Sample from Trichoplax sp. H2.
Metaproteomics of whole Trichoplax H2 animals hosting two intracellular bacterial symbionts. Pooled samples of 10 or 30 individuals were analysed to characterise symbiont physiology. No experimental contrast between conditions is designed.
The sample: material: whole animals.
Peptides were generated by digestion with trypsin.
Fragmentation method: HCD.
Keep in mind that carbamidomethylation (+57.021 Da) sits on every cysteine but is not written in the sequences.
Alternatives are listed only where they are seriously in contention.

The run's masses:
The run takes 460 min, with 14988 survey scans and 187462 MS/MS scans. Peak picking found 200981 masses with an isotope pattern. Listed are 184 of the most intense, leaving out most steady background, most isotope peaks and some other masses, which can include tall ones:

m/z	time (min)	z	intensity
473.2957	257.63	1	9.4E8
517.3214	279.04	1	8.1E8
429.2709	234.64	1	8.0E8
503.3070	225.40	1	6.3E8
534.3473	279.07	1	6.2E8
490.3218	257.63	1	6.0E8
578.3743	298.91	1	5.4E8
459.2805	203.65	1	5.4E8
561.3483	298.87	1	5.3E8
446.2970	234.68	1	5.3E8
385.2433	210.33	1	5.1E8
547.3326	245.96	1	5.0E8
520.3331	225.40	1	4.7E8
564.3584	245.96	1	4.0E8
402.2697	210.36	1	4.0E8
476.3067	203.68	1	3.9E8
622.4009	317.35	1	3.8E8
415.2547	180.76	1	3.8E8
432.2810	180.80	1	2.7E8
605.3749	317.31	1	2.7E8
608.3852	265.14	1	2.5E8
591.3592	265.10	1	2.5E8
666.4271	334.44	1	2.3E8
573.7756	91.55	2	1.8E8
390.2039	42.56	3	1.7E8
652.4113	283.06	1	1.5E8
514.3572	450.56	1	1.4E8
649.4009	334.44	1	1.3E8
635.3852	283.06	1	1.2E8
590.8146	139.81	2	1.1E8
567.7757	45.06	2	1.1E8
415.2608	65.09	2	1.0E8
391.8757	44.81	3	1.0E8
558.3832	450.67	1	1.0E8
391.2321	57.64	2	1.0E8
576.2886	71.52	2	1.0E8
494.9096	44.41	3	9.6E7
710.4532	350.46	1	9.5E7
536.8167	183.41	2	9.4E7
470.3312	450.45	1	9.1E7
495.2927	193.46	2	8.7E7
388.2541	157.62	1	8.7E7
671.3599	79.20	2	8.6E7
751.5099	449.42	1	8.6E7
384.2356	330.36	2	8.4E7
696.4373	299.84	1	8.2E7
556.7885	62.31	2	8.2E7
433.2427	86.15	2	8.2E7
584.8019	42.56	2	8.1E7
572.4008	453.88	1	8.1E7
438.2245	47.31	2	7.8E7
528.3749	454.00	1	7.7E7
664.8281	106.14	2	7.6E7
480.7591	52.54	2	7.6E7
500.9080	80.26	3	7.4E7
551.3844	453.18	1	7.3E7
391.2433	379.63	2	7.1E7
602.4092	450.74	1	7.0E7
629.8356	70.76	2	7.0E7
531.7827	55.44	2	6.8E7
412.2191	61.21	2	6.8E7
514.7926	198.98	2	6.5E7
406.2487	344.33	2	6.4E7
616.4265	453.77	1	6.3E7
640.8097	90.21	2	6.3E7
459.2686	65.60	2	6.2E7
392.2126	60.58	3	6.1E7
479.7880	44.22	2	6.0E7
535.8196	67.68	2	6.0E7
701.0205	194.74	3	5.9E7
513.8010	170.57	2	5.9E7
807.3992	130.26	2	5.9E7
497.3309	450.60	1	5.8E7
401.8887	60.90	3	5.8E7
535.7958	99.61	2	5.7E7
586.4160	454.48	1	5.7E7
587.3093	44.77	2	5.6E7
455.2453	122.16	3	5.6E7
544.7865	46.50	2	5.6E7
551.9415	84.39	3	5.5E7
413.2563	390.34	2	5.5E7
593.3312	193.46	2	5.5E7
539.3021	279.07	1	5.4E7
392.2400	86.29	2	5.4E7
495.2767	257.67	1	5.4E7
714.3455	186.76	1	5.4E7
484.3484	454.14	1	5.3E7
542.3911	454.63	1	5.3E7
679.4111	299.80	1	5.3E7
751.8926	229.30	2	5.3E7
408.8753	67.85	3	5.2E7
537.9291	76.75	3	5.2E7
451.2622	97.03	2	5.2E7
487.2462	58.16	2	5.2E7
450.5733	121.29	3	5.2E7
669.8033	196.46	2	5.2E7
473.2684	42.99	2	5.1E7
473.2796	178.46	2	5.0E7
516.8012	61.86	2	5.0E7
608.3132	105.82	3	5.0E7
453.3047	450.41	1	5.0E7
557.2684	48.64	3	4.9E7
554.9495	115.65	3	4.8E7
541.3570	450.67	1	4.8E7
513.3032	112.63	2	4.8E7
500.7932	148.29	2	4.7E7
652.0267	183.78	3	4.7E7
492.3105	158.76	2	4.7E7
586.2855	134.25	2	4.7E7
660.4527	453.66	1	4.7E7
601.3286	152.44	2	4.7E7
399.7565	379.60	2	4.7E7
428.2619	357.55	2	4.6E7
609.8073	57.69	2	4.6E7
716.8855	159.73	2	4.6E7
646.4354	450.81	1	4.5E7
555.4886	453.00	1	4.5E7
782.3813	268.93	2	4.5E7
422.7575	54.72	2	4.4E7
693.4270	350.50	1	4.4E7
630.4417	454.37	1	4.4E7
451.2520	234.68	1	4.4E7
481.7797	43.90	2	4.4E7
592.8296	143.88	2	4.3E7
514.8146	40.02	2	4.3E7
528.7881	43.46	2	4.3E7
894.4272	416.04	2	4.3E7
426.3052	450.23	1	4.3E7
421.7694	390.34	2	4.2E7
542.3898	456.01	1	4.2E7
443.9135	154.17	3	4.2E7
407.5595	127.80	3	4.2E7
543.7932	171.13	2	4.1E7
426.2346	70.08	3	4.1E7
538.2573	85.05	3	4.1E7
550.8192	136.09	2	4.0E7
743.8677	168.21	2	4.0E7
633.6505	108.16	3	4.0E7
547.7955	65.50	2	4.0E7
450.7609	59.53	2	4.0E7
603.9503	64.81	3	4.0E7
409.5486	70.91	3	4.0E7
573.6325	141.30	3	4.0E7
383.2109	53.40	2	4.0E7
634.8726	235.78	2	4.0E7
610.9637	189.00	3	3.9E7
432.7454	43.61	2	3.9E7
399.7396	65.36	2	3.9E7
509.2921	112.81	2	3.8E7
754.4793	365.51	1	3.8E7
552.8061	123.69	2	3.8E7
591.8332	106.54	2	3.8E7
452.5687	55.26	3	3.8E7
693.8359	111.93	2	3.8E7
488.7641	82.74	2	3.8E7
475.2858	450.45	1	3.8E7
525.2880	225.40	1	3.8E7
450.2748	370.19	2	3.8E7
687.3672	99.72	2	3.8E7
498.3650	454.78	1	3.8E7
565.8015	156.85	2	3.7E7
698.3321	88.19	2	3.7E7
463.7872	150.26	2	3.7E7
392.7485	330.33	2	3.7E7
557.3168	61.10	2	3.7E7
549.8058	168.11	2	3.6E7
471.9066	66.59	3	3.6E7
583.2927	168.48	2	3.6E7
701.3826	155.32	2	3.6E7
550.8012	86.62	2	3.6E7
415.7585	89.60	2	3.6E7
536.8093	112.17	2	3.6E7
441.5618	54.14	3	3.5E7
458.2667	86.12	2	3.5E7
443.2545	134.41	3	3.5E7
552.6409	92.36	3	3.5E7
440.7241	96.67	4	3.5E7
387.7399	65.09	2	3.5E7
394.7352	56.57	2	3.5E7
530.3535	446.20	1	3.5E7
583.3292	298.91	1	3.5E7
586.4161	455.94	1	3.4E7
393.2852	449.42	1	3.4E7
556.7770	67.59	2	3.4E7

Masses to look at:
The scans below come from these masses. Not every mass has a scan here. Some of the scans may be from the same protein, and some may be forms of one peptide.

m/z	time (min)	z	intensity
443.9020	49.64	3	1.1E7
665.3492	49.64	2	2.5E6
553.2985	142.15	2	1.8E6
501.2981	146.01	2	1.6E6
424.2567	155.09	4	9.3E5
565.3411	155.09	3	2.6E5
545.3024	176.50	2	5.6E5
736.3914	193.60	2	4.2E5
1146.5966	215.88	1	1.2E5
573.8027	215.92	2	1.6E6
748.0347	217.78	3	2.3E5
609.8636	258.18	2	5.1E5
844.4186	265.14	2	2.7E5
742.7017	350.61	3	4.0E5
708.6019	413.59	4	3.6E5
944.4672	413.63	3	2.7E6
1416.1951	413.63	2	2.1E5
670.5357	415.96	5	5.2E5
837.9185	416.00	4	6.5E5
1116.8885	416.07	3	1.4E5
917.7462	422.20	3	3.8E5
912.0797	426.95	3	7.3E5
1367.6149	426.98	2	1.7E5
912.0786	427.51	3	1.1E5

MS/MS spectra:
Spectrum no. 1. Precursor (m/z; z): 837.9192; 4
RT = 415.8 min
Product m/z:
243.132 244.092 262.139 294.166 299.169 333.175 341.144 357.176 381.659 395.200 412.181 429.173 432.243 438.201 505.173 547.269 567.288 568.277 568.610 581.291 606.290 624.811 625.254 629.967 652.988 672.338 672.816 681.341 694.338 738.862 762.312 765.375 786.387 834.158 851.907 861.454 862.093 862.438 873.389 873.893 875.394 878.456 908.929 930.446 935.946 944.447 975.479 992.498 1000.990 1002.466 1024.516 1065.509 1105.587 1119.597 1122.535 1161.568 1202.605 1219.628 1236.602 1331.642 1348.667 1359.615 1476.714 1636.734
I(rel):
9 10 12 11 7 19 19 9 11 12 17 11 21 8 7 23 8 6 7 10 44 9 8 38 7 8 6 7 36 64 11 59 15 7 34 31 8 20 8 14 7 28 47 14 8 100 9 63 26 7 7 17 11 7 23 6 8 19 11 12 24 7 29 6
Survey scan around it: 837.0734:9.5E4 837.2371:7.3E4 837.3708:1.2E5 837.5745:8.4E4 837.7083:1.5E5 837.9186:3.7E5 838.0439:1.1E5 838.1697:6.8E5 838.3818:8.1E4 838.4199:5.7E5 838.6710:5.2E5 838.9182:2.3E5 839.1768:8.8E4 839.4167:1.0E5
Candidate peptides:
#1 HRPELLDYHSLDPENAIENLNLAFDVADK (high)
Source protein: Alpha-actinin (TRIADDRAFT_37811, B3S0V2, Trichoplax adhaerens)
Peak labels:
int(EL)	243.132
int(EN)	244.092
y2+	262.139
b2+	294.166
int(NAI)	299.169
y3+	333.175
int(PEN)	341.144
int(IEN)	357.176
int(PENA)	412.181
y4+	432.243
y5+	547.269
b14+++	568.277
b14+++ isotope	568.610
b9++	581.291
b15+++	606.290
b10++	624.811
b16+++	629.967
b11-H2O++	672.338
b11++	681.341
y6+	694.338
b12++	738.862
y7+	765.375
b20+++	786.387
b14++	851.907
b7+	861.454
b22+++	862.093
y8+	878.456
b15++	908.929
b16++	944.447
y9-NH3+	975.479
y9+	992.498
b17++	1000.990
b8+	1024.516
b18++	1065.509
y10+	1105.587
b19++	1122.535
b9+	1161.568
y11-NH3+	1202.605
y11+	1219.628
y12-NH3+	1331.642
y12+	1348.667
b12+	1476.714

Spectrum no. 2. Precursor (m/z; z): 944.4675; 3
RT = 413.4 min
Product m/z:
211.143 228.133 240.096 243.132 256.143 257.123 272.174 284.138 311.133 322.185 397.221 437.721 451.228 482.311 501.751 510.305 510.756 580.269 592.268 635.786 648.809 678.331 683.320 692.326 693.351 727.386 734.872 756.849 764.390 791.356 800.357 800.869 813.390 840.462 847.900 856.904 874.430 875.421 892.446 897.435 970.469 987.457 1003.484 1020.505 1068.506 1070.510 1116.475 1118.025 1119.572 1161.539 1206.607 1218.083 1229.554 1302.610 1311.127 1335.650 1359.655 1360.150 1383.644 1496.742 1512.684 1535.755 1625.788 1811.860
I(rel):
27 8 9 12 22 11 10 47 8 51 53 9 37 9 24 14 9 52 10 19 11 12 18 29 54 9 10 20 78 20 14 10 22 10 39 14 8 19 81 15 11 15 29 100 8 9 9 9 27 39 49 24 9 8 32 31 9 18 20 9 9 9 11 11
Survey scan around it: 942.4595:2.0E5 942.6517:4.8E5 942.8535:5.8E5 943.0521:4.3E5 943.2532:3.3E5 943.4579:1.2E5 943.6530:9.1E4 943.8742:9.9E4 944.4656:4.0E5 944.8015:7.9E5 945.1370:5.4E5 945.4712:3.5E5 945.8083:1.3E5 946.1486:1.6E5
Candidate peptides:
#1 IPWLSSRPEDDSIESVQQALEEFR (high)
Source protein: Alpha-actinin (TRIADDRAFT_37811, B3S0V2, Trichoplax adhaerens)
Peak labels:
b2+	211.143
int(VQ)	228.133
int(IE)	243.132
int(PW-CO)	256.143
int(QQ)	257.123
int(PW)	284.138
y2+	322.185
b3+	397.221
y7-H2O++	437.721
y3+	451.228
a4+	482.311
y8-H2O++	501.751
b4+	510.305
y8++	510.756
y4+	580.269
b11++	648.809
b12-H2O++	683.320
b12++	692.326
y5+	693.351
int(PWLSSR)	727.386
y6+	764.390
b14++	813.390
b7+	840.462
b15-H2O++	847.900
b15++	856.904
y7-H2O+	874.430
y7-NH3+	875.421
y7+	892.446
b16-H2O++	897.435
b17++	970.469
y17-H2O++	987.457
y8-NH3+	1003.484
y8+	1020.505
y19++	1118.025
y9+	1119.572
y20++	1161.539
y10+	1206.607
y21++	1218.083
y22-NH3++	1302.610
y22++	1311.127
y11+	1335.650
y23++	1359.655
y23++ isotope	1360.150
b12+	1383.644
b13+	1496.742
y13+	1535.755
b14+	1625.788
b16+	1811.860

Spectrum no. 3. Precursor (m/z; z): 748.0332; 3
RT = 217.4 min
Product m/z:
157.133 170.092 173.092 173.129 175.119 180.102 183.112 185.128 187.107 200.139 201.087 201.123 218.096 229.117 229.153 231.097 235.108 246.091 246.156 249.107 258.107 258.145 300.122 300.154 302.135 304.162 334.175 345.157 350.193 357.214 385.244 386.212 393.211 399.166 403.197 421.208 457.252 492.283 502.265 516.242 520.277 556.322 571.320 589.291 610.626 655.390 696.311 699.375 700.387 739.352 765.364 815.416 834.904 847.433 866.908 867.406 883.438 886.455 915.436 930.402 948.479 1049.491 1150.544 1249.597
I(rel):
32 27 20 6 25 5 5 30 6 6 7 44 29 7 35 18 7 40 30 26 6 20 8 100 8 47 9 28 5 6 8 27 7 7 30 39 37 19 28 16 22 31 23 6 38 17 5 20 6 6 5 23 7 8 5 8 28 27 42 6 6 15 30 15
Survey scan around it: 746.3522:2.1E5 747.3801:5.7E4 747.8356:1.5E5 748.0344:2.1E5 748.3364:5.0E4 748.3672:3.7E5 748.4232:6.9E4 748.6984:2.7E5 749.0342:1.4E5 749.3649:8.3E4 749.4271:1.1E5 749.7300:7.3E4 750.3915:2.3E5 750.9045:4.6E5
Candidate peptides:
#1 ALDIPPM[Oxidation]LDAEDISTKPDER (fairly high)
Source protein: Alpha-actinin (TRIADDRAFT_37811, B3S0V2, Trichoplax adhaerens)
Peak labels:
a2+	157.133
y1+	175.119
b2+	185.128
b3+	300.154
y2+	304.162
b5-H2O+	492.283
y4+	516.242
y15-CH4SO++	834.904
y15++	866.908
y15++ isotope	867.406
y16-CH4SO++	883.438
y16++	915.436

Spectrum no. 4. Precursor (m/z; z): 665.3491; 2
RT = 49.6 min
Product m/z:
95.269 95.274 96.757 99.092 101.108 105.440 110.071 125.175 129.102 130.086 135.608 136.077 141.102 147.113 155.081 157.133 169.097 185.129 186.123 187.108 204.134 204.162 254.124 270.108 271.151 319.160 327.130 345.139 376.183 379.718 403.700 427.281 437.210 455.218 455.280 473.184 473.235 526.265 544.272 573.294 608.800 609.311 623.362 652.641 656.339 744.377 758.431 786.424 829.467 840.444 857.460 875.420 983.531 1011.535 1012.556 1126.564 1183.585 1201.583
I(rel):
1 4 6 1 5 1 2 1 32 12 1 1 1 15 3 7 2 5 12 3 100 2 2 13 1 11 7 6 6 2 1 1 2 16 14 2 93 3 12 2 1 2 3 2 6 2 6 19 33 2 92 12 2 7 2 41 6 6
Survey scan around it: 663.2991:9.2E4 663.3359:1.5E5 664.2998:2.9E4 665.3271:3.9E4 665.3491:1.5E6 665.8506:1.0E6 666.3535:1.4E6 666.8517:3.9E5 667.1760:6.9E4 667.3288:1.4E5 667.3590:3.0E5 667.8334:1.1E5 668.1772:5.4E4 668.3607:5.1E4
Candidate peptides:
#1 IANRPAYAPGDGK (high)
Source protein: Alpha-actinin (TRIADDRAFT_37811, B3S0V2, Trichoplax adhaerens)
Peak labels:
Imm-K	101.108
y1-H2O+	129.102
y1-NH3+	130.086
Imm-Y	136.077
int(PA-CO)	141.102
y1+	147.113
int(PG)	155.081
a2+	157.133
int(PA)	169.097
b2+	185.129
y2-H2O+	186.123
y2-NH3+	187.108
y2+	204.134
int(PGD)	270.108
int(NR)	271.151
y3+	319.160
int(PGDG)	327.130
y4+	376.183
y5+	473.235
y6-H2O+	526.265
y6+	544.272
y11++	573.294
b6+	623.362
parent-H2O++	656.339
a7+	758.431
b7+	786.424
a8+	829.467
b8+	857.460
y9+	875.420
b10+	1011.535
b11+	1126.564
b12+	1183.585

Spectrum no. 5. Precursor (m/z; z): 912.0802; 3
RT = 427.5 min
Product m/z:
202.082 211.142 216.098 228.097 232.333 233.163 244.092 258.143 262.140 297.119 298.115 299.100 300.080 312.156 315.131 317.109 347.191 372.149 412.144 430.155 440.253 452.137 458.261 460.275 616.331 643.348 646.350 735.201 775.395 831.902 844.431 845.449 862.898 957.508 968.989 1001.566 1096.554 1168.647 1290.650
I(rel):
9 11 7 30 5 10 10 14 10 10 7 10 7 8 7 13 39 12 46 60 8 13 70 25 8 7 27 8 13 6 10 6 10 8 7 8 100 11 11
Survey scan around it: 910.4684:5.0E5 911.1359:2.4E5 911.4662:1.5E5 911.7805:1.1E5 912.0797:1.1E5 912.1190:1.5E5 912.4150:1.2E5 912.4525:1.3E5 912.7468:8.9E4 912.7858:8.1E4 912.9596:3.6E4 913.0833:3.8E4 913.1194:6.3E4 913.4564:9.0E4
Candidate peptides:
#1 NEQMMEEYEFLSSDLLEWIAEK (fairly high)
Source protein: Alpha-actinin (TRIADDRAFT_37811, B3S0V2, Trichoplax adhaerens)
Peak labels:
a2+	216.098
b2+	244.092
y2-H2O+	258.143
y3+	347.191
b3+	372.149
y4+	460.275
y5+	646.350
y6+	775.395
y8+	1001.566
y11+	1290.650

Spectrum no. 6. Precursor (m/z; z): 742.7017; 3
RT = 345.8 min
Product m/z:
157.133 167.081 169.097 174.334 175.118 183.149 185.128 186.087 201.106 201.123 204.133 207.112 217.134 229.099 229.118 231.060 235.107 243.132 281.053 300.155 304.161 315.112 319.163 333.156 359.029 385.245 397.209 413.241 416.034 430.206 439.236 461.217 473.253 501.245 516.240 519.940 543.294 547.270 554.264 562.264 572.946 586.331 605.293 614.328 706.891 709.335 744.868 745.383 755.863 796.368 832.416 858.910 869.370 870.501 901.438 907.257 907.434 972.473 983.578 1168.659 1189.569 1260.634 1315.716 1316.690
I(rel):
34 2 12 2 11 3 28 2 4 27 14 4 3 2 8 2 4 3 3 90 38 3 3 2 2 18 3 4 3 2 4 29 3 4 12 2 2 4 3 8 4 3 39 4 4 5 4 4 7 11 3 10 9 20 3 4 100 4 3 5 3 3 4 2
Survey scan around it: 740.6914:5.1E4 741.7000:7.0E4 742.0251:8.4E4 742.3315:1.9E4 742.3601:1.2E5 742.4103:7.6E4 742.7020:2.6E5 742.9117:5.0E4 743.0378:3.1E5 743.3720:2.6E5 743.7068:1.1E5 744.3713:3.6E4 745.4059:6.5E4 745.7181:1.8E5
Against scan 3, this peptide measures about 15.99 Da lighter. Shared peaks include that scan's b2+, b3+, y1+, y2+ and y4+. Moved by the same mass, divided by the ion's charge: that scan's y15++ to 858.910, y16++ to 907.434.
Candidate peptides:
#1 ALDIPPMLDAEDISTKPDER (high)
Source protein: Alpha-actinin (TRIADDRAFT_37811, B3S0V2, Trichoplax adhaerens)
Peak labels:
a2+	157.133
y1+	175.118
b2+	185.128
int(PM-CO)	201.106
int(IS)	201.123
int(PM)	229.099
int(LD)	229.118
b3+	300.155
y2+	304.161
a4+	385.245
b4+	413.241
int(IPPM)	439.236
y8++	473.253
y4+	516.240
int(PPMLD)	554.264
y13++	744.868
y6+	745.383
y7+	832.416
y15++	858.910
y16++	907.434
y10+	1189.569
Another precursor seems to contribute: APFGQLPILEVDGK [z=2] - b2+ 169.097, y2+ 204.133, y3+ 319.163, b5+ 501.245, y5+ 547.270, b6+ 614.328, y9+ 983.578, y11+ 1168.659

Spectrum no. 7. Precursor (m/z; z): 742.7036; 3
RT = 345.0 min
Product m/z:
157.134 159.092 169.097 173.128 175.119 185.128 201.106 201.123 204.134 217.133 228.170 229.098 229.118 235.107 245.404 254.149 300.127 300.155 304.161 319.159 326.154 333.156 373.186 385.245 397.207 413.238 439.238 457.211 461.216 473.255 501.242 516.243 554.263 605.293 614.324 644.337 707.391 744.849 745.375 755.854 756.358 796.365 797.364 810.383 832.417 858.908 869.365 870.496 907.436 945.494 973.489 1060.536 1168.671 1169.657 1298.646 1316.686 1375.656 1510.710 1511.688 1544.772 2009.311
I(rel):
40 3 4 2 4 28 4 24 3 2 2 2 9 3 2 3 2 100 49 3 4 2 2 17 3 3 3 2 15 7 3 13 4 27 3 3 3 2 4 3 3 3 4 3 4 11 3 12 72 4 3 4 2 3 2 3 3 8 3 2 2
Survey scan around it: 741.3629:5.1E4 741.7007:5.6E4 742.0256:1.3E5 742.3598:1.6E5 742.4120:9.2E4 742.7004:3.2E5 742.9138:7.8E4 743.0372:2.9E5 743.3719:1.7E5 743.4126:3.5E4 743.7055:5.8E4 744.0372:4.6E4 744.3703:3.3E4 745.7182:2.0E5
The same precursor as scan 6. Recurring here: that scan's y1+, y2+, y4+, y6+, y7+, y8++, y15++ and y16++.
Candidate peptides:
#1 ALDIPPMLDAEDISTKPDER (high)
Source protein: Alpha-actinin (TRIADDRAFT_37811, B3S0V2, Trichoplax adhaerens)
Peak labels:
a2+	157.134
int(IS-CO)	173.128
y1+	175.119
b2+	185.128
int(PM-CO)	201.106
int(IS)	201.123
int(PM)	229.098
int(LD)	229.118
b3+	300.155
y2+	304.161
int(PPM)	326.154
a4+	385.245
b4+	413.238
int(IPPM)	439.238
int(PMLD)	457.211
y8++	473.255
y4+	516.243
int(PPMLD)	554.263
y5+	644.337
y6+	745.375
y14++	810.383
y7+	832.417
y15++	858.908
y16++	907.436
y8+	945.494
y9+	1060.536
Another precursor seems to contribute: APFGQLPILEVDGK [z=2] - b2+ 169.097, y2+ 204.134, y3+ 319.159, b4+ 373.186, b5+ 501.242, y8+ 870.496

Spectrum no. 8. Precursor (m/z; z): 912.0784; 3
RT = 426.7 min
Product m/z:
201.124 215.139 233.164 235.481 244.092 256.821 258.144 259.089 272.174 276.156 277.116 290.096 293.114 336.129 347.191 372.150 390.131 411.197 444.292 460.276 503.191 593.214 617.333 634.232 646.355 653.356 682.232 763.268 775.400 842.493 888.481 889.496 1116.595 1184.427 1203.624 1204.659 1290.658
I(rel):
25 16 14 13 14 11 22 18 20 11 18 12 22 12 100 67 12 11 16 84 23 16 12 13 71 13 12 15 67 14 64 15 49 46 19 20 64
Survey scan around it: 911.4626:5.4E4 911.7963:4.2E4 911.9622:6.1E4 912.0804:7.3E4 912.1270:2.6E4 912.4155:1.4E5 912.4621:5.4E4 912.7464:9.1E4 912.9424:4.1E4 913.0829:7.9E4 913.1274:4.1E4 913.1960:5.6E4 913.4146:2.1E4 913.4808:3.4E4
The same precursor as scan 5. Recurring here: that scan's b2+, b3+, y3+, y4+, y5+, y6+ and y11+.
Candidate peptides:
#1 NEQMMEEYEFLSSDLLEWIAEK (high)
Source protein: Alpha-actinin (TRIADDRAFT_37811, B3S0V2, Trichoplax adhaerens)
Peak labels:
int(LS)	201.124
b2+	244.092
y2-H2O+	258.144
y2+	276.156
int(EF)	277.116
int(SSD)	290.096
int(EY)	293.114
y3+	347.191
b3+	372.150
int(MEE)	390.131
y4+	460.276
b4+	503.191
b5+	634.232
y5+	646.355
b6+	763.268
y6+	775.400
y7+	888.481
y9+	1116.595
b9+	1184.427
y10+	1203.624
y11+	1290.658

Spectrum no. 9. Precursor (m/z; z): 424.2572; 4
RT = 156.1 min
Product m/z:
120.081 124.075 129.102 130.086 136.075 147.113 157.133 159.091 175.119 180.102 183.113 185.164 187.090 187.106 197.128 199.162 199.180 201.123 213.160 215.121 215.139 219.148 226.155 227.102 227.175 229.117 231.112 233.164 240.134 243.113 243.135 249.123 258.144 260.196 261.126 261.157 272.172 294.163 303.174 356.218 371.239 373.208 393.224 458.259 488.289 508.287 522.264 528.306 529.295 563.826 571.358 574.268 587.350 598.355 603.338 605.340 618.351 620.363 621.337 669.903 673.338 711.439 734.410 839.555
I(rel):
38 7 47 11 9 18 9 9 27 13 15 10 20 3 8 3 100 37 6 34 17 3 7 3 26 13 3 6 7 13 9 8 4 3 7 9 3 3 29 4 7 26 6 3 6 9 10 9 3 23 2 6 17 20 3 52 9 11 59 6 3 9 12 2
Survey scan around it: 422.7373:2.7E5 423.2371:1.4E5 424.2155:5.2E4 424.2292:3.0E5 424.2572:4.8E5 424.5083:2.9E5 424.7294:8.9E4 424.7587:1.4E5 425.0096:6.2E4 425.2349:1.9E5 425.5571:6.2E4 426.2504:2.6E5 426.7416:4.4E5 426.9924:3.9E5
Candidate peptides:
#1 LLEVIASEKLPKPEK (high)
Source protein: Alpha-actinin (TRIADDRAFT_37811, B3S0V2, Trichoplax adhaerens)
Peak labels:
y1-H2O+	129.102
y1-NH3+	130.086
y1+	147.113
y3++	187.106
a2+	199.180
b2+	227.175
y2-H2O+	258.144
b3+	356.218
y3+	373.208
int(SEKL)	458.259
y9++	528.306
y10++	563.826
y5+	598.355
y11++	620.363
y12++	669.903
y6+	711.439

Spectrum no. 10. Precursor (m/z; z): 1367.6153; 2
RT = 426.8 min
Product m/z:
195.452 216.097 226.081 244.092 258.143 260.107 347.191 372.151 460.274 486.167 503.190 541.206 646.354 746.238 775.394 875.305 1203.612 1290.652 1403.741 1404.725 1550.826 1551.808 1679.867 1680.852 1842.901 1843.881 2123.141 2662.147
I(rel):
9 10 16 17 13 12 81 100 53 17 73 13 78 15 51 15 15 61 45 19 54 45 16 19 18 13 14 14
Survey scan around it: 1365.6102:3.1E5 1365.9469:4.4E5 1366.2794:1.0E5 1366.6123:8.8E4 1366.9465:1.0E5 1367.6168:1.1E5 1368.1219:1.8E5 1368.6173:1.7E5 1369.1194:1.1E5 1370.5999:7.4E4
Same neutral mass as scan 8, in a different charge state and at about the same time. Shared peaks include that scan's b3+, b4+, y3+, y4+, y5+, y6+, y10+ and y11+.
Candidate peptides:
#1 NEQMMEEYEFLSSDLLEWIAEK (high)
Source protein: Alpha-actinin (TRIADDRAFT_37811, B3S0V2, Trichoplax adhaerens)
Peak labels:
a2+	216.097
b2-H2O+	226.081
b2+	244.092
y2-H2O+	258.143
int(QM)	260.107
y3+	347.191
b3+	372.151
y4+	460.274
b4-NH3+	486.167
b4+	503.190
y5+	646.354
b6-NH3+	746.238
y6+	775.394
y10+	1203.612
y11+	1290.652
y12+	1403.741
y14+	1679.867
y15+	1842.901

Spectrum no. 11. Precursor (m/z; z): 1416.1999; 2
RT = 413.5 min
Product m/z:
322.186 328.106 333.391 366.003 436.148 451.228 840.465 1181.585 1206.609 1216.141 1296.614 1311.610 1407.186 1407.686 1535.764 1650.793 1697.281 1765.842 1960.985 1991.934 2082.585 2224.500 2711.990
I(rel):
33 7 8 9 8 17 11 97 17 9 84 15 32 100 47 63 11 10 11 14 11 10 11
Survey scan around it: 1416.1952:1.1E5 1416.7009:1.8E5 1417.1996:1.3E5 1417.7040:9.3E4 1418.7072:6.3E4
The same neutral mass as scan 2, in a different charge state and at about the same time. Recurring here: that scan's b7+, y2+, y3+, y10+ and y13+.
Candidate peptides:
#1 IPWLSSRPEDDSIESVQQALEEFR (fairly high)
Source protein: Alpha-actinin (TRIADDRAFT_37811, B3S0V2, Trichoplax adhaerens)
Peak labels:
y2+	322.186
y3+	451.228
b7+	840.465
b10+	1181.585
y10+	1206.609
b11+	1296.614
parent-H2O++	1407.186
parent-NH3++	1407.686
y13+	1535.764
y14+	1650.793
y17+	1991.934

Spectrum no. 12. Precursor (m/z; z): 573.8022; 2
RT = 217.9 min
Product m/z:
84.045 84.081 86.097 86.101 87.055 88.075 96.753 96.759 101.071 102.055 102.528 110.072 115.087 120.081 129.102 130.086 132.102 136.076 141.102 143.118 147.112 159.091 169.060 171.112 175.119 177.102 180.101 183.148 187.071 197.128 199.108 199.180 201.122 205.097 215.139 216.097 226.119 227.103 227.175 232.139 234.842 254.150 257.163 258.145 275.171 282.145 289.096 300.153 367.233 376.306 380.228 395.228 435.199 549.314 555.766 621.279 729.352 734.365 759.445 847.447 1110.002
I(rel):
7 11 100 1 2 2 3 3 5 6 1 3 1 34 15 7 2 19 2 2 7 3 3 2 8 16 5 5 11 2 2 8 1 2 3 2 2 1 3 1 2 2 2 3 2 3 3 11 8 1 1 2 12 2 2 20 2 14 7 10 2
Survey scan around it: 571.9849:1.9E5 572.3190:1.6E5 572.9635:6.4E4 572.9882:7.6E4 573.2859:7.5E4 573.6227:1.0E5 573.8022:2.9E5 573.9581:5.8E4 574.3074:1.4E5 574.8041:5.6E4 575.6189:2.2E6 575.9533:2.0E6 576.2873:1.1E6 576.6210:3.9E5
Candidate peptides:
#1 EGLLLWCQK (high)
Source protein: Alpha-actinin (TRIADDRAFT_37811, B3S0V2, Trichoplax adhaerens)
Peak labels:
Imm-E-H2O	84.045
Imm-K-NH3	84.081
Imm-L/I	86.097
Imm-Q	101.071
a1+	102.055
y1-H2O+	129.102
y1-NH3+	130.086
int(GL-CO)	143.118
y1+	147.112
Imm-W	159.091
b2-H2O+	169.060
int(GL)	171.112
b2+	187.071
int(LL-CO)	199.180
int(LL)	227.175
y2-NH3+	258.145
y2+	275.171
b3-H2O+	282.145
int(CQ)	289.096
b3+	300.153
b4-H2O+	395.228
y3+	435.199
y4+	621.279
y5+	734.365
y6+	847.447

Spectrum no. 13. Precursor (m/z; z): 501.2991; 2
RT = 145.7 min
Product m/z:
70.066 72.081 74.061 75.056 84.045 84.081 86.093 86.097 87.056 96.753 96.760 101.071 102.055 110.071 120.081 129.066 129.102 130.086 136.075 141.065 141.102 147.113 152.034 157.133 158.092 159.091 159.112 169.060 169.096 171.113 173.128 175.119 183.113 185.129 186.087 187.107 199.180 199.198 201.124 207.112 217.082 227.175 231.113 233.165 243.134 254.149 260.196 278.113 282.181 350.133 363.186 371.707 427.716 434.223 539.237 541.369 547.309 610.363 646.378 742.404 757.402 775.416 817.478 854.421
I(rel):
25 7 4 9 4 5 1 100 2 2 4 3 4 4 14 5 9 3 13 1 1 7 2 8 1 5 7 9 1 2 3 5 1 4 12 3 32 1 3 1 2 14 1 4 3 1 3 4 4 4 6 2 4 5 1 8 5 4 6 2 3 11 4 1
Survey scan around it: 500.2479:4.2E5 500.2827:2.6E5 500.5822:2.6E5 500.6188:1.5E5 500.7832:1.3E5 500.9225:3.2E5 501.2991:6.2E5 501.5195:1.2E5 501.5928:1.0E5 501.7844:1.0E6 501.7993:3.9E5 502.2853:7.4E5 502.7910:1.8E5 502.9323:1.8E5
Candidate peptides:
#1 LLEVIASEK (high)
Source protein: Alpha-actinin (TRIADDRAFT_37811, B3S0V2, Trichoplax adhaerens)
Peak labels:
Imm-V	72.081
Imm-E-H2O	84.045
Imm-K-NH3	84.081
Imm-L/I	86.097
Imm-E	102.055
y1-H2O+	129.102
y1-NH3+	130.086
y1+	147.113
int(IA-CO)	157.133
int(IA)	185.129
a2+	199.180
int(SE)	217.082
b2+	227.175
int(LE)	243.134
y3+	363.186
y4+	434.223
y5+	547.309
y6+	646.378
y7-H2O+	757.402
y7+	775.416

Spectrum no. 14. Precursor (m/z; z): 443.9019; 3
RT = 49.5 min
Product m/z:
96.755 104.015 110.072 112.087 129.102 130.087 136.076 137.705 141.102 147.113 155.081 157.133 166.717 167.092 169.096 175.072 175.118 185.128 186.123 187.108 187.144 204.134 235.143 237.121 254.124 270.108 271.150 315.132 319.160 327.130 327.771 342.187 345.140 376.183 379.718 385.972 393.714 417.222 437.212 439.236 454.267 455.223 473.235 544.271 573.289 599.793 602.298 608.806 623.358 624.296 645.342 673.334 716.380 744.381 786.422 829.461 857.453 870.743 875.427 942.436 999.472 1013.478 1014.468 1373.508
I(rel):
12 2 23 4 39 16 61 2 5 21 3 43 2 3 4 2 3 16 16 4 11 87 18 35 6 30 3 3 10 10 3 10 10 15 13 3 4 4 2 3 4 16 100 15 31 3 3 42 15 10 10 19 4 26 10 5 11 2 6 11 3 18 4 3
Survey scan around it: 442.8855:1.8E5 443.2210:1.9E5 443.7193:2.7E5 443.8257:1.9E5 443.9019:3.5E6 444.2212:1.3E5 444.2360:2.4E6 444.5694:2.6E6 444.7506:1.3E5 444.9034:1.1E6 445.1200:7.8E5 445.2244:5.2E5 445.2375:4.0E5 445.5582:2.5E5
The same neutral mass as scan 4, at another charge and at about the same time. Recurring here: that scan's y1+, y2+, y3+, y4+, y5+, y6+, y9+ and y11++.
Candidate peptides:
#1 IANRPAYAPGDGK (high)
Source protein: Alpha-actinin (TRIADDRAFT_37811, B3S0V2, Trichoplax adhaerens)
Peak labels:
Imm-R-NH3	112.087
y1-H2O+	129.102
y1-NH3+	130.087
Imm-Y	136.076
int(PA-CO)	141.102
y1+	147.113
int(PG)	155.081
a2+	157.133
int(PA)	169.096
b2+	185.128
y2-H2O+	186.123
y2-NH3+	187.108
y2+	204.134
y5++	237.121
int(PGD)	270.108
int(NR)	271.150
y3+	319.160
int(PGDG)	327.130
int(ANR)	342.187
y4+	376.183
b7++	393.714
y5-H2O+	455.223
y5+	473.235
y6+	544.271
y11++	573.289
y12++	608.806
b6+	623.358
b7+	786.422
a8+	829.461
b8+	857.453
y9+	875.427

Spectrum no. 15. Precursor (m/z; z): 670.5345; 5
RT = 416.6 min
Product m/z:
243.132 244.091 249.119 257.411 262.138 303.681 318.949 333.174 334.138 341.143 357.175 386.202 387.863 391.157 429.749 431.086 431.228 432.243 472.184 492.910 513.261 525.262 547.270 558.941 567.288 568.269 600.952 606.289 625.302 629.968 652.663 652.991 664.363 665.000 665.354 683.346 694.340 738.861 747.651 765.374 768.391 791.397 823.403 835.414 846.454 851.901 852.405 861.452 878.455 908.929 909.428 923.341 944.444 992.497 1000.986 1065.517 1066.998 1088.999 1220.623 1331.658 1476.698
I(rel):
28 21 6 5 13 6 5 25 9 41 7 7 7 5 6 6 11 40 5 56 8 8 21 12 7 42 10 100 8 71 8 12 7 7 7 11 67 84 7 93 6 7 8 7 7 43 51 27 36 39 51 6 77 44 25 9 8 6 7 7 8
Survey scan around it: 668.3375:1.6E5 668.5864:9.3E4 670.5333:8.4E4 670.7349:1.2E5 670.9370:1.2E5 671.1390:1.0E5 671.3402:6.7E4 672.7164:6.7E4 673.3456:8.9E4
The same neutral mass as scan 1, at another charge. Recurring here: scan 1's y2+, y3+, y4+, y5+, y6+, y7+, y8+ and y9+.
Candidate peptides:
#1 HRPELLDYHSLDPENAIENLNLAFDVADK (high)
Source protein: Alpha-actinin (TRIADDRAFT_37811, B3S0V2, Trichoplax adhaerens)
Peak labels:
int(EL)	243.132
int(EN)	244.091
y2+	262.138
y3+	333.174
int(AFD)	334.138
int(PEN)	341.143
int(IEN)	357.175
b9+++	387.863
b7++	431.228
y4+	432.243
b12+++	492.910
b13+++	525.262
y5+	547.270
b14+++	568.269
b15+++	606.289
b16+++	629.968
y6+	694.340
b12++	738.861
y7+	765.374
b14++	851.901
b14++ isotope	852.405
b7+	861.452
y8+	878.455
b15++	908.929
b15++ isotope	909.428
b16++	944.444
y9+	992.497
b17++	1000.986
b18++	1065.517

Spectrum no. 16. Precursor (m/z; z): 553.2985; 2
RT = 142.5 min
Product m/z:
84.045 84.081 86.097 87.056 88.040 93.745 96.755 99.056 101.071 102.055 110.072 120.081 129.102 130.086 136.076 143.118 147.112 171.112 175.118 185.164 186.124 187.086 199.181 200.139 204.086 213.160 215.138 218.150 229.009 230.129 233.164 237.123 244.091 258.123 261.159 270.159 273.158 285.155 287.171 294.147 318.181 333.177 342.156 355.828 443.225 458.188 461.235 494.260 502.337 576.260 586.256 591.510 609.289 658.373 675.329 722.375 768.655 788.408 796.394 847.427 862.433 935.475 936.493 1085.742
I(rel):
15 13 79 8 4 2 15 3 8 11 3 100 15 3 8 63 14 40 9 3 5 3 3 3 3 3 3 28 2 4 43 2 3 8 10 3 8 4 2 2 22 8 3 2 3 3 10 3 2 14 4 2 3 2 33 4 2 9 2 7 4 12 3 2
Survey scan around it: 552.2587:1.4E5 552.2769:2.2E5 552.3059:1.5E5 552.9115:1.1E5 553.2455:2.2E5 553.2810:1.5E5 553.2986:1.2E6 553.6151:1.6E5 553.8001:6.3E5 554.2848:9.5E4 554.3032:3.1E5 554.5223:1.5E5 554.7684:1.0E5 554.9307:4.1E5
Candidate peptides:
#1 IGNVLDVTM[Oxidation]K (high)
Source protein: Alpha-actinin (TRIADDRAFT_37811, B3S0V2, Trichoplax adhaerens)
Peak labels:
Imm-K-NH3	84.081
Imm-L/I	86.097
Imm-N	87.056
Imm-D	88.040
y1-H2O+	129.102
y1-NH3+	130.086
a2+	143.118
y1+	147.112
b2+	171.112
b3+	285.155
y2+	294.147
y4+	494.260
y5+	609.289
y6-CH4SO+	658.373
y6+	722.375
y8+	935.475

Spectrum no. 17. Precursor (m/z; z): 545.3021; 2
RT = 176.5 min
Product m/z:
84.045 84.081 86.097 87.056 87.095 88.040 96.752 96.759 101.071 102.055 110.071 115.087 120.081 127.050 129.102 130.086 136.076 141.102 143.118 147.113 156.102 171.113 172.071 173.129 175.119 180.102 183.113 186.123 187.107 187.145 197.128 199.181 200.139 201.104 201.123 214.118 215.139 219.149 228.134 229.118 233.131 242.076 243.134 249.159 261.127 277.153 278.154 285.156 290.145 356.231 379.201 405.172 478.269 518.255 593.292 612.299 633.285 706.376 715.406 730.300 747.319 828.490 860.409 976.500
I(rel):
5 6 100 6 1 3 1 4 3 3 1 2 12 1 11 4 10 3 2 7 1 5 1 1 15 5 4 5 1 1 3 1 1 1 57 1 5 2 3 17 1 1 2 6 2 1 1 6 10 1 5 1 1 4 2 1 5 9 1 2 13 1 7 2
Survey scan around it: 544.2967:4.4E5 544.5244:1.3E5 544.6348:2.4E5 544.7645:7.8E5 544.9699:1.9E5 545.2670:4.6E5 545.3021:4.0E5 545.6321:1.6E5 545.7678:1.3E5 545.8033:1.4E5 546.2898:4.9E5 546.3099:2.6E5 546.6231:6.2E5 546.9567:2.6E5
Compared with scan 16, the neutral mass is about 15.99 Da lighter. The peaks in common include scan 16's b2+, b3+ and y1+. Shifted by that mass: that scan's y2+ to 278.154, y4+ to 478.269, y5+ to 593.292, y6+ to 706.376.
Candidate peptides:
#1 IGNVLDVTMK (high)
Source protein: Alpha-actinin (TRIADDRAFT_37811, B3S0V2, Trichoplax adhaerens)
Peak labels:
Imm-K-NH3	84.081
Imm-L/I	86.097
Imm-N	87.056
Imm-D	88.040
y1-H2O+	129.102
y1-NH3+	130.086
a2+	143.118
y1+	147.113
b2+	171.113
y2-NH3+	261.127
y2+	278.154
b3+	285.156
y3+	379.201
y4+	478.269
y5+	593.292
y6+	706.376
y9+	976.500

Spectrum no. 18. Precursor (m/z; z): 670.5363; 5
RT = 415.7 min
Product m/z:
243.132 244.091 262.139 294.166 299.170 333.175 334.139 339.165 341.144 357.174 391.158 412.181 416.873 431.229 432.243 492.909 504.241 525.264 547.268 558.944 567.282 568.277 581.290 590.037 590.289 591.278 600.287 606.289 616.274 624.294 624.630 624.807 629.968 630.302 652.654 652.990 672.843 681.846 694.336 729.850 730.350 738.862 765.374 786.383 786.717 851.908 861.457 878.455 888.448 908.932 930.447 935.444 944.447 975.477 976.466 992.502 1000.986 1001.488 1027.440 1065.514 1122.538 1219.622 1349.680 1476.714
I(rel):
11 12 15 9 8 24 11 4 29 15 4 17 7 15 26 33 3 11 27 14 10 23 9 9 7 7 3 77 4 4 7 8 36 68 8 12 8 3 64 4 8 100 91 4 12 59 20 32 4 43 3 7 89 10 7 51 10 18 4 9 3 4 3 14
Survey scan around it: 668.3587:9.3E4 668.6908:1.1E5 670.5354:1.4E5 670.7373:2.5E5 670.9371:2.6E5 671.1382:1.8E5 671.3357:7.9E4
Same neutral mass as scan 1, in a different charge state and at about the same time. Shared peaks include scan 1's y3+, y4+, y5+, y6+, y7+, y8+, y9+ and y11+.
Candidate peptides:
#1 HRPELLDYHSLDPENAIENLNLAFDVADK (high)
Source protein: Alpha-actinin (TRIADDRAFT_37811, B3S0V2, Trichoplax adhaerens)
Peak labels:
int(EL)	243.132
int(EN)	244.091
y2+	262.139
b2+	294.166
int(NAI)	299.170
y3+	333.175
int(AFD)	334.139
int(IEN-H2O)	339.165
int(PEN)	341.144
int(IEN)	357.174
int(PENA)	412.181
b10+++	416.873
b7++	431.229
y4+	432.243
b12+++	492.909
b13+++	525.264
y5+	547.268
b14+++	568.277
b9++	581.290
b15+++	606.289
b10++	624.807
b16+++	629.968
b16+++ isotope	630.302
y6+	694.336
b12-H2O++	729.850
b12-NH3++	730.350
b12++	738.862
y7+	765.374
b20+++	786.383
b14++	851.908
b7+	861.457
y8+	878.455
y16++	888.448
b15++	908.932
b16-H2O++	935.444
b16++	944.447
y9-NH3+	975.477
y9+	992.502
b17++	1000.986
b17++ isotope	1001.488
b18++	1065.514
b19++	1122.538
y11+	1219.622
b12+	1476.714

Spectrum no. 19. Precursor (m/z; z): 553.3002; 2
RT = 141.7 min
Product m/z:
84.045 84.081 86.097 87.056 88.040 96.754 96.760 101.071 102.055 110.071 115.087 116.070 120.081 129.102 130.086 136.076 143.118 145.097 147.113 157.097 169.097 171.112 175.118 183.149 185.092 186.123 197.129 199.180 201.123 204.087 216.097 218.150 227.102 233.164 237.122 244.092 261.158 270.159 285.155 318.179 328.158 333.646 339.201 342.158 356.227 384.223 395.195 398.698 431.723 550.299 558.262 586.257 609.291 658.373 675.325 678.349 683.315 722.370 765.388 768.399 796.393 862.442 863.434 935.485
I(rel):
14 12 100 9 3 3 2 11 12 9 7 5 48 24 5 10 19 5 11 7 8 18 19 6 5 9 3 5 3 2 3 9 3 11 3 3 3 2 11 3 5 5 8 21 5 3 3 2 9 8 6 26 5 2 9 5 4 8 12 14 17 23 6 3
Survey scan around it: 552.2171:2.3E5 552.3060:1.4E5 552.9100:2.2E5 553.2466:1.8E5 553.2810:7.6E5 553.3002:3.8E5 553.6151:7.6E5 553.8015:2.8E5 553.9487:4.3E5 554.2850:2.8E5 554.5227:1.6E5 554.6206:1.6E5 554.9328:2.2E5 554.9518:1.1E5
Same precursor as scan 16. Shared peaks include scan 16's b2+, b3+, y1+, y5+, y6+ and y8+.
Candidate peptides:
#1 IGNVLDVTM[Oxidation]K (high)
Source protein: Alpha-actinin (TRIADDRAFT_37811, B3S0V2, Trichoplax adhaerens)
Peak labels:
Imm-K-NH3	84.081
Imm-L/I	86.097
Imm-N	87.056
Imm-D	88.040
y1-H2O+	129.102
y1-NH3+	130.086
a2+	143.118
y1+	147.113
b2+	171.112
b3+	285.155
a4+	356.227
b4+	384.223
y3+	395.195
y5+	609.291
y6-CH4SO+	658.373
y6+	722.370
y8+	935.485
Another precursor seems to contribute: GRENEPLPSQFIDR [z=3] - y1+ 175.118, y4+ 550.299, b5+ 586.257, y6+ 765.388, b7+ 796.393, y7+ 862.442

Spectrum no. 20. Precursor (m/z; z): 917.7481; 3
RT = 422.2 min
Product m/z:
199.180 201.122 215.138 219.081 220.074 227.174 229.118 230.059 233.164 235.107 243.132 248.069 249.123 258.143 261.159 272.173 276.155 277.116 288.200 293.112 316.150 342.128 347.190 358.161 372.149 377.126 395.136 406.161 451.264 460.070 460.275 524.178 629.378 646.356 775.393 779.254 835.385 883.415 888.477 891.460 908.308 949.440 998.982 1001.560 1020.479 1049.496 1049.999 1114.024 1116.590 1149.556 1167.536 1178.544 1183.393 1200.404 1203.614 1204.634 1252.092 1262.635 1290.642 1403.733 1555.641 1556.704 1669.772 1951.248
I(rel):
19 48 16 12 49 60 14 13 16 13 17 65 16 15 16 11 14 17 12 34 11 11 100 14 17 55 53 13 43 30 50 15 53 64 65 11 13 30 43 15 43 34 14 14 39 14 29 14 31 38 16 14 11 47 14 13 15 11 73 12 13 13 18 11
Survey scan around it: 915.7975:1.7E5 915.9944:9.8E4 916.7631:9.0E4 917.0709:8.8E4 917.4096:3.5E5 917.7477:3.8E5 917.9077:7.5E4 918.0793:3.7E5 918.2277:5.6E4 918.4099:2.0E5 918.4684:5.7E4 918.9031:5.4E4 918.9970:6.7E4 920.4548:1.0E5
Candidate peptides:
#1 NEQMM[Oxidation]EEYEFLSSDLLEWIAEK picked at isotope +1 (low)
#2 NEQM[Oxidation]MEEYEFLSSDLLEWIAEK picked at isotope +1 (low)
These differ only in where the modification sits.
Source protein: Alpha-actinin (TRIADDRAFT_37811, B3S0V2, Trichoplax adhaerens)
Peak labels (best match):
y2-H2O+	258.143
y2+	276.155
int(SDL)	316.150
y3+	347.190
b3+	372.149
y4+	460.275
y5+	646.356
y6+	775.393
y7+	888.477
b7+	908.308
y8+	1001.560
y9+	1116.590
b9-NH3+	1183.393
b9+	1200.404
y10+	1203.614
y11+	1290.642
y12+	1403.733

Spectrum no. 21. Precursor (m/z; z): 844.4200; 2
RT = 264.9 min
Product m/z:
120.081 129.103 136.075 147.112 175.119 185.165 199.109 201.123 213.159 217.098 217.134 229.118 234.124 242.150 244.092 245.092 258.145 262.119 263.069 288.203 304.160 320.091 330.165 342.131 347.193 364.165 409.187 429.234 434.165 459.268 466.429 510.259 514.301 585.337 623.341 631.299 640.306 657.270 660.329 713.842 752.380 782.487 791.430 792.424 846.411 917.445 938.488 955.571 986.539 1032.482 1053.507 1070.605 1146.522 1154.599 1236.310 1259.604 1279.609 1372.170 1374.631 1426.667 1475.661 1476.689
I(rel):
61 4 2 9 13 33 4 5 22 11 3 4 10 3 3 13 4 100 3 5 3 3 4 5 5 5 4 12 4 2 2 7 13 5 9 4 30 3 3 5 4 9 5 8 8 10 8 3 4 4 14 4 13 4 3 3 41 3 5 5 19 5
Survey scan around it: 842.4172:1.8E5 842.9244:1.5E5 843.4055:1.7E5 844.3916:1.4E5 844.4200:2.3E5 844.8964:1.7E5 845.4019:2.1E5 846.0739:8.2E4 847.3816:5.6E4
Candidate peptides:
#1 VITDINDAWENLER (high)
Source protein: Alpha-actinin (TRIADDRAFT_37811, B3S0V2, Trichoplax adhaerens)
Peak labels:
y1+	175.119
a2+	185.165
b2+	213.159
y2+	304.160
int(ITD)	330.165
b4+	429.234
y5+	660.329
y6+	846.411
y7+	917.445
y8+	1032.482
y9+	1146.522
y10+	1259.604
y11+	1374.631
y12+	1475.661
Another precursor seems to contribute: FNFPEDSVEIYAEK [z=2] - y1+ 147.112, b2+ 262.119, y3+ 347.193, b3+ 409.187, y4+ 510.259, y5+ 623.341, y6+ 752.380, y8+ 938.488, y9+ 1053.507, y11+ 1279.609, y12+ 1426.667

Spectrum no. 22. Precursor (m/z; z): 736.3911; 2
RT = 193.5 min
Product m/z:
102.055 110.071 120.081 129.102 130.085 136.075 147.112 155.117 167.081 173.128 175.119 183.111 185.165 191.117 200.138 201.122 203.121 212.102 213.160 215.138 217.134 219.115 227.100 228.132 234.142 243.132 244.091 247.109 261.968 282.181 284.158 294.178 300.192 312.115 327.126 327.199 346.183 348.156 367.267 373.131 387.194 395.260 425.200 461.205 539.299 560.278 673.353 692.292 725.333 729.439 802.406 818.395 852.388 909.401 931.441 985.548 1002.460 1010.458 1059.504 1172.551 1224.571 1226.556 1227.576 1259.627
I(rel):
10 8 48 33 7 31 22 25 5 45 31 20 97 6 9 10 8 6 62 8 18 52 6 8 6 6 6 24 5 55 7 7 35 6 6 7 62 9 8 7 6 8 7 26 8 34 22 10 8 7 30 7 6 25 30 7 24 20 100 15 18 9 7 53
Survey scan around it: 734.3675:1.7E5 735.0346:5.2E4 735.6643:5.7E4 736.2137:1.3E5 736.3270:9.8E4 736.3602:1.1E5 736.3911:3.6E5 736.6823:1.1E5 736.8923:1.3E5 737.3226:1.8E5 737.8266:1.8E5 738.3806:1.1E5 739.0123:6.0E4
Candidate peptides:
#1 LVSIGAEEIVDGNR (high)
Source protein: Alpha-actinin (TRIADDRAFT_37811, B3S0V2, Trichoplax adhaerens)
Peak labels:
Imm-E	102.055
int(SI-CO)	173.128
y1+	175.119
int(SI-H2O)	183.111
a2+	185.165
int(SI)	201.122
b2+	213.160
int(EI-CO)	215.138
int(EI)	243.132
b3-H2O+	282.181
b3+	300.192
y3+	346.183
b4-H2O+	395.260
y4+	461.205
y5+	560.278
y6+	673.353
y7+	802.406
y8+	931.441
y10+	1059.504
y12+	1259.627

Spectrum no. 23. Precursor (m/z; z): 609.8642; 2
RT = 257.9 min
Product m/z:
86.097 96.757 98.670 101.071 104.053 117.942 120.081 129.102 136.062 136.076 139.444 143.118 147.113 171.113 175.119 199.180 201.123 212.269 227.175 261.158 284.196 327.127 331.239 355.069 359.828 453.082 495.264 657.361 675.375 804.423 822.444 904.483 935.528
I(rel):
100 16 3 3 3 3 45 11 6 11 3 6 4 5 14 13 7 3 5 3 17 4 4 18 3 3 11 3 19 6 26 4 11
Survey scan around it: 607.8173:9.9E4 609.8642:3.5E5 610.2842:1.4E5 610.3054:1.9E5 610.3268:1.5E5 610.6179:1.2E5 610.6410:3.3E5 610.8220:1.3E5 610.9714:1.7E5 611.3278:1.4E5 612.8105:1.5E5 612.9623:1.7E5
Candidate peptides:
#1 LGIIFSALQTR (high)
Source protein: Alpha-actinin (TRIADDRAFT_37811, B3S0V2, Trichoplax adhaerens)
Peak labels:
Imm-L/I	86.097
Imm-Q	101.071
Imm-F	120.081
a2+	143.118
b2+	171.113
y1+	175.119
int(II-CO)	199.180
int(II)	227.175
int(IF)	261.158
b3+	284.196
y6-H2O+	657.361
y6+	675.375
y7+	822.444
y8+	935.528

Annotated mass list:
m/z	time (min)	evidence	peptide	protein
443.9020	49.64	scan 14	IANRPAYAPGDGK	Alpha-actinin (B3S0V2)
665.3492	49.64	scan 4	IANRPAYAPGDGK	Alpha-actinin (B3S0V2)
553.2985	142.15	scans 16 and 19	IGNVLDVTM[Oxidation]K	Alpha-actinin (B3S0V2)
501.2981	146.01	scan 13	LLEVIASEK	Alpha-actinin (B3S0V2)
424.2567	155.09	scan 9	LLEVIASEKLPKPEK	Alpha-actinin (B3S0V2)
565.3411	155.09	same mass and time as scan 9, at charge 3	LLEVIASEKLPKPEK	Alpha-actinin (B3S0V2)
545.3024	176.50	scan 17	IGNVLDVTMK	Alpha-actinin (B3S0V2)
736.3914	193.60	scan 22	LVSIGAEEIVDGNR	Alpha-actinin (B3S0V2)
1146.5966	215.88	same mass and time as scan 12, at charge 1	EGLLLWCQK	Alpha-actinin (B3S0V2)
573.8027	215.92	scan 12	EGLLLWCQK	Alpha-actinin (B3S0V2)
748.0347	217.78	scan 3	ALDIPPM[Oxidation]LDAEDISTKPDER	Alpha-actinin (B3S0V2)
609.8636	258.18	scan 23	LGIIFSALQTR	Alpha-actinin (B3S0V2)
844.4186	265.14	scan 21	VITDINDAWENLER	Alpha-actinin (B3S0V2)
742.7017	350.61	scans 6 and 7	ALDIPPMLDAEDISTKPDER	Alpha-actinin (B3S0V2)
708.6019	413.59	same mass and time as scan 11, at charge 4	IPWLSSRPEDDSIESVQQALEEFR	Alpha-actinin (B3S0V2)
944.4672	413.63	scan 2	IPWLSSRPEDDSIESVQQALEEFR	Alpha-actinin (B3S0V2)
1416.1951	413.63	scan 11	IPWLSSRPEDDSIESVQQALEEFR	Alpha-actinin (B3S0V2)
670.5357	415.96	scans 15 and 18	HRPELLDYHSLDPENAIENLNLAFDVADK	Alpha-actinin (B3S0V2)
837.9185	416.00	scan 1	HRPELLDYHSLDPENAIENLNLAFDVADK	Alpha-actinin (B3S0V2)
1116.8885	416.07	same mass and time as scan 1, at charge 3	HRPELLDYHSLDPENAIENLNLAFDVADK	Alpha-actinin (B3S0V2)
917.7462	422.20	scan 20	NEQMM[Oxidation]EEYEFLSSDLLEWIAEK picked at isotope +1 (site uncertain)	Alpha-actinin (B3S0V2)
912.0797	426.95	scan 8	NEQMMEEYEFLSSDLLEWIAEK	Alpha-actinin (B3S0V2)
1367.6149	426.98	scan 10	NEQMMEEYEFLSSDLLEWIAEK	Alpha-actinin (B3S0V2)
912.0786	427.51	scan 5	NEQMMEEYEFLSSDLLEWIAEK	Alpha-actinin (B3S0V2)

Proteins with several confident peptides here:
- Scans 1, 2, 3, 4, 5, 6, 7, 8, 9, 10, 11, 12, 13, 14, 15, 16, 17, 18, 19, 20, 21, 22 and 23: 12 peptides of Alpha-actinin (TRIADDRAFT_37811, B3S0V2, Trichoplax adhaerens). These scans cover residues 66-80, 105-118, 146-154, 184-232, 258-313, 330-340 and 343-369 of its 880 residues.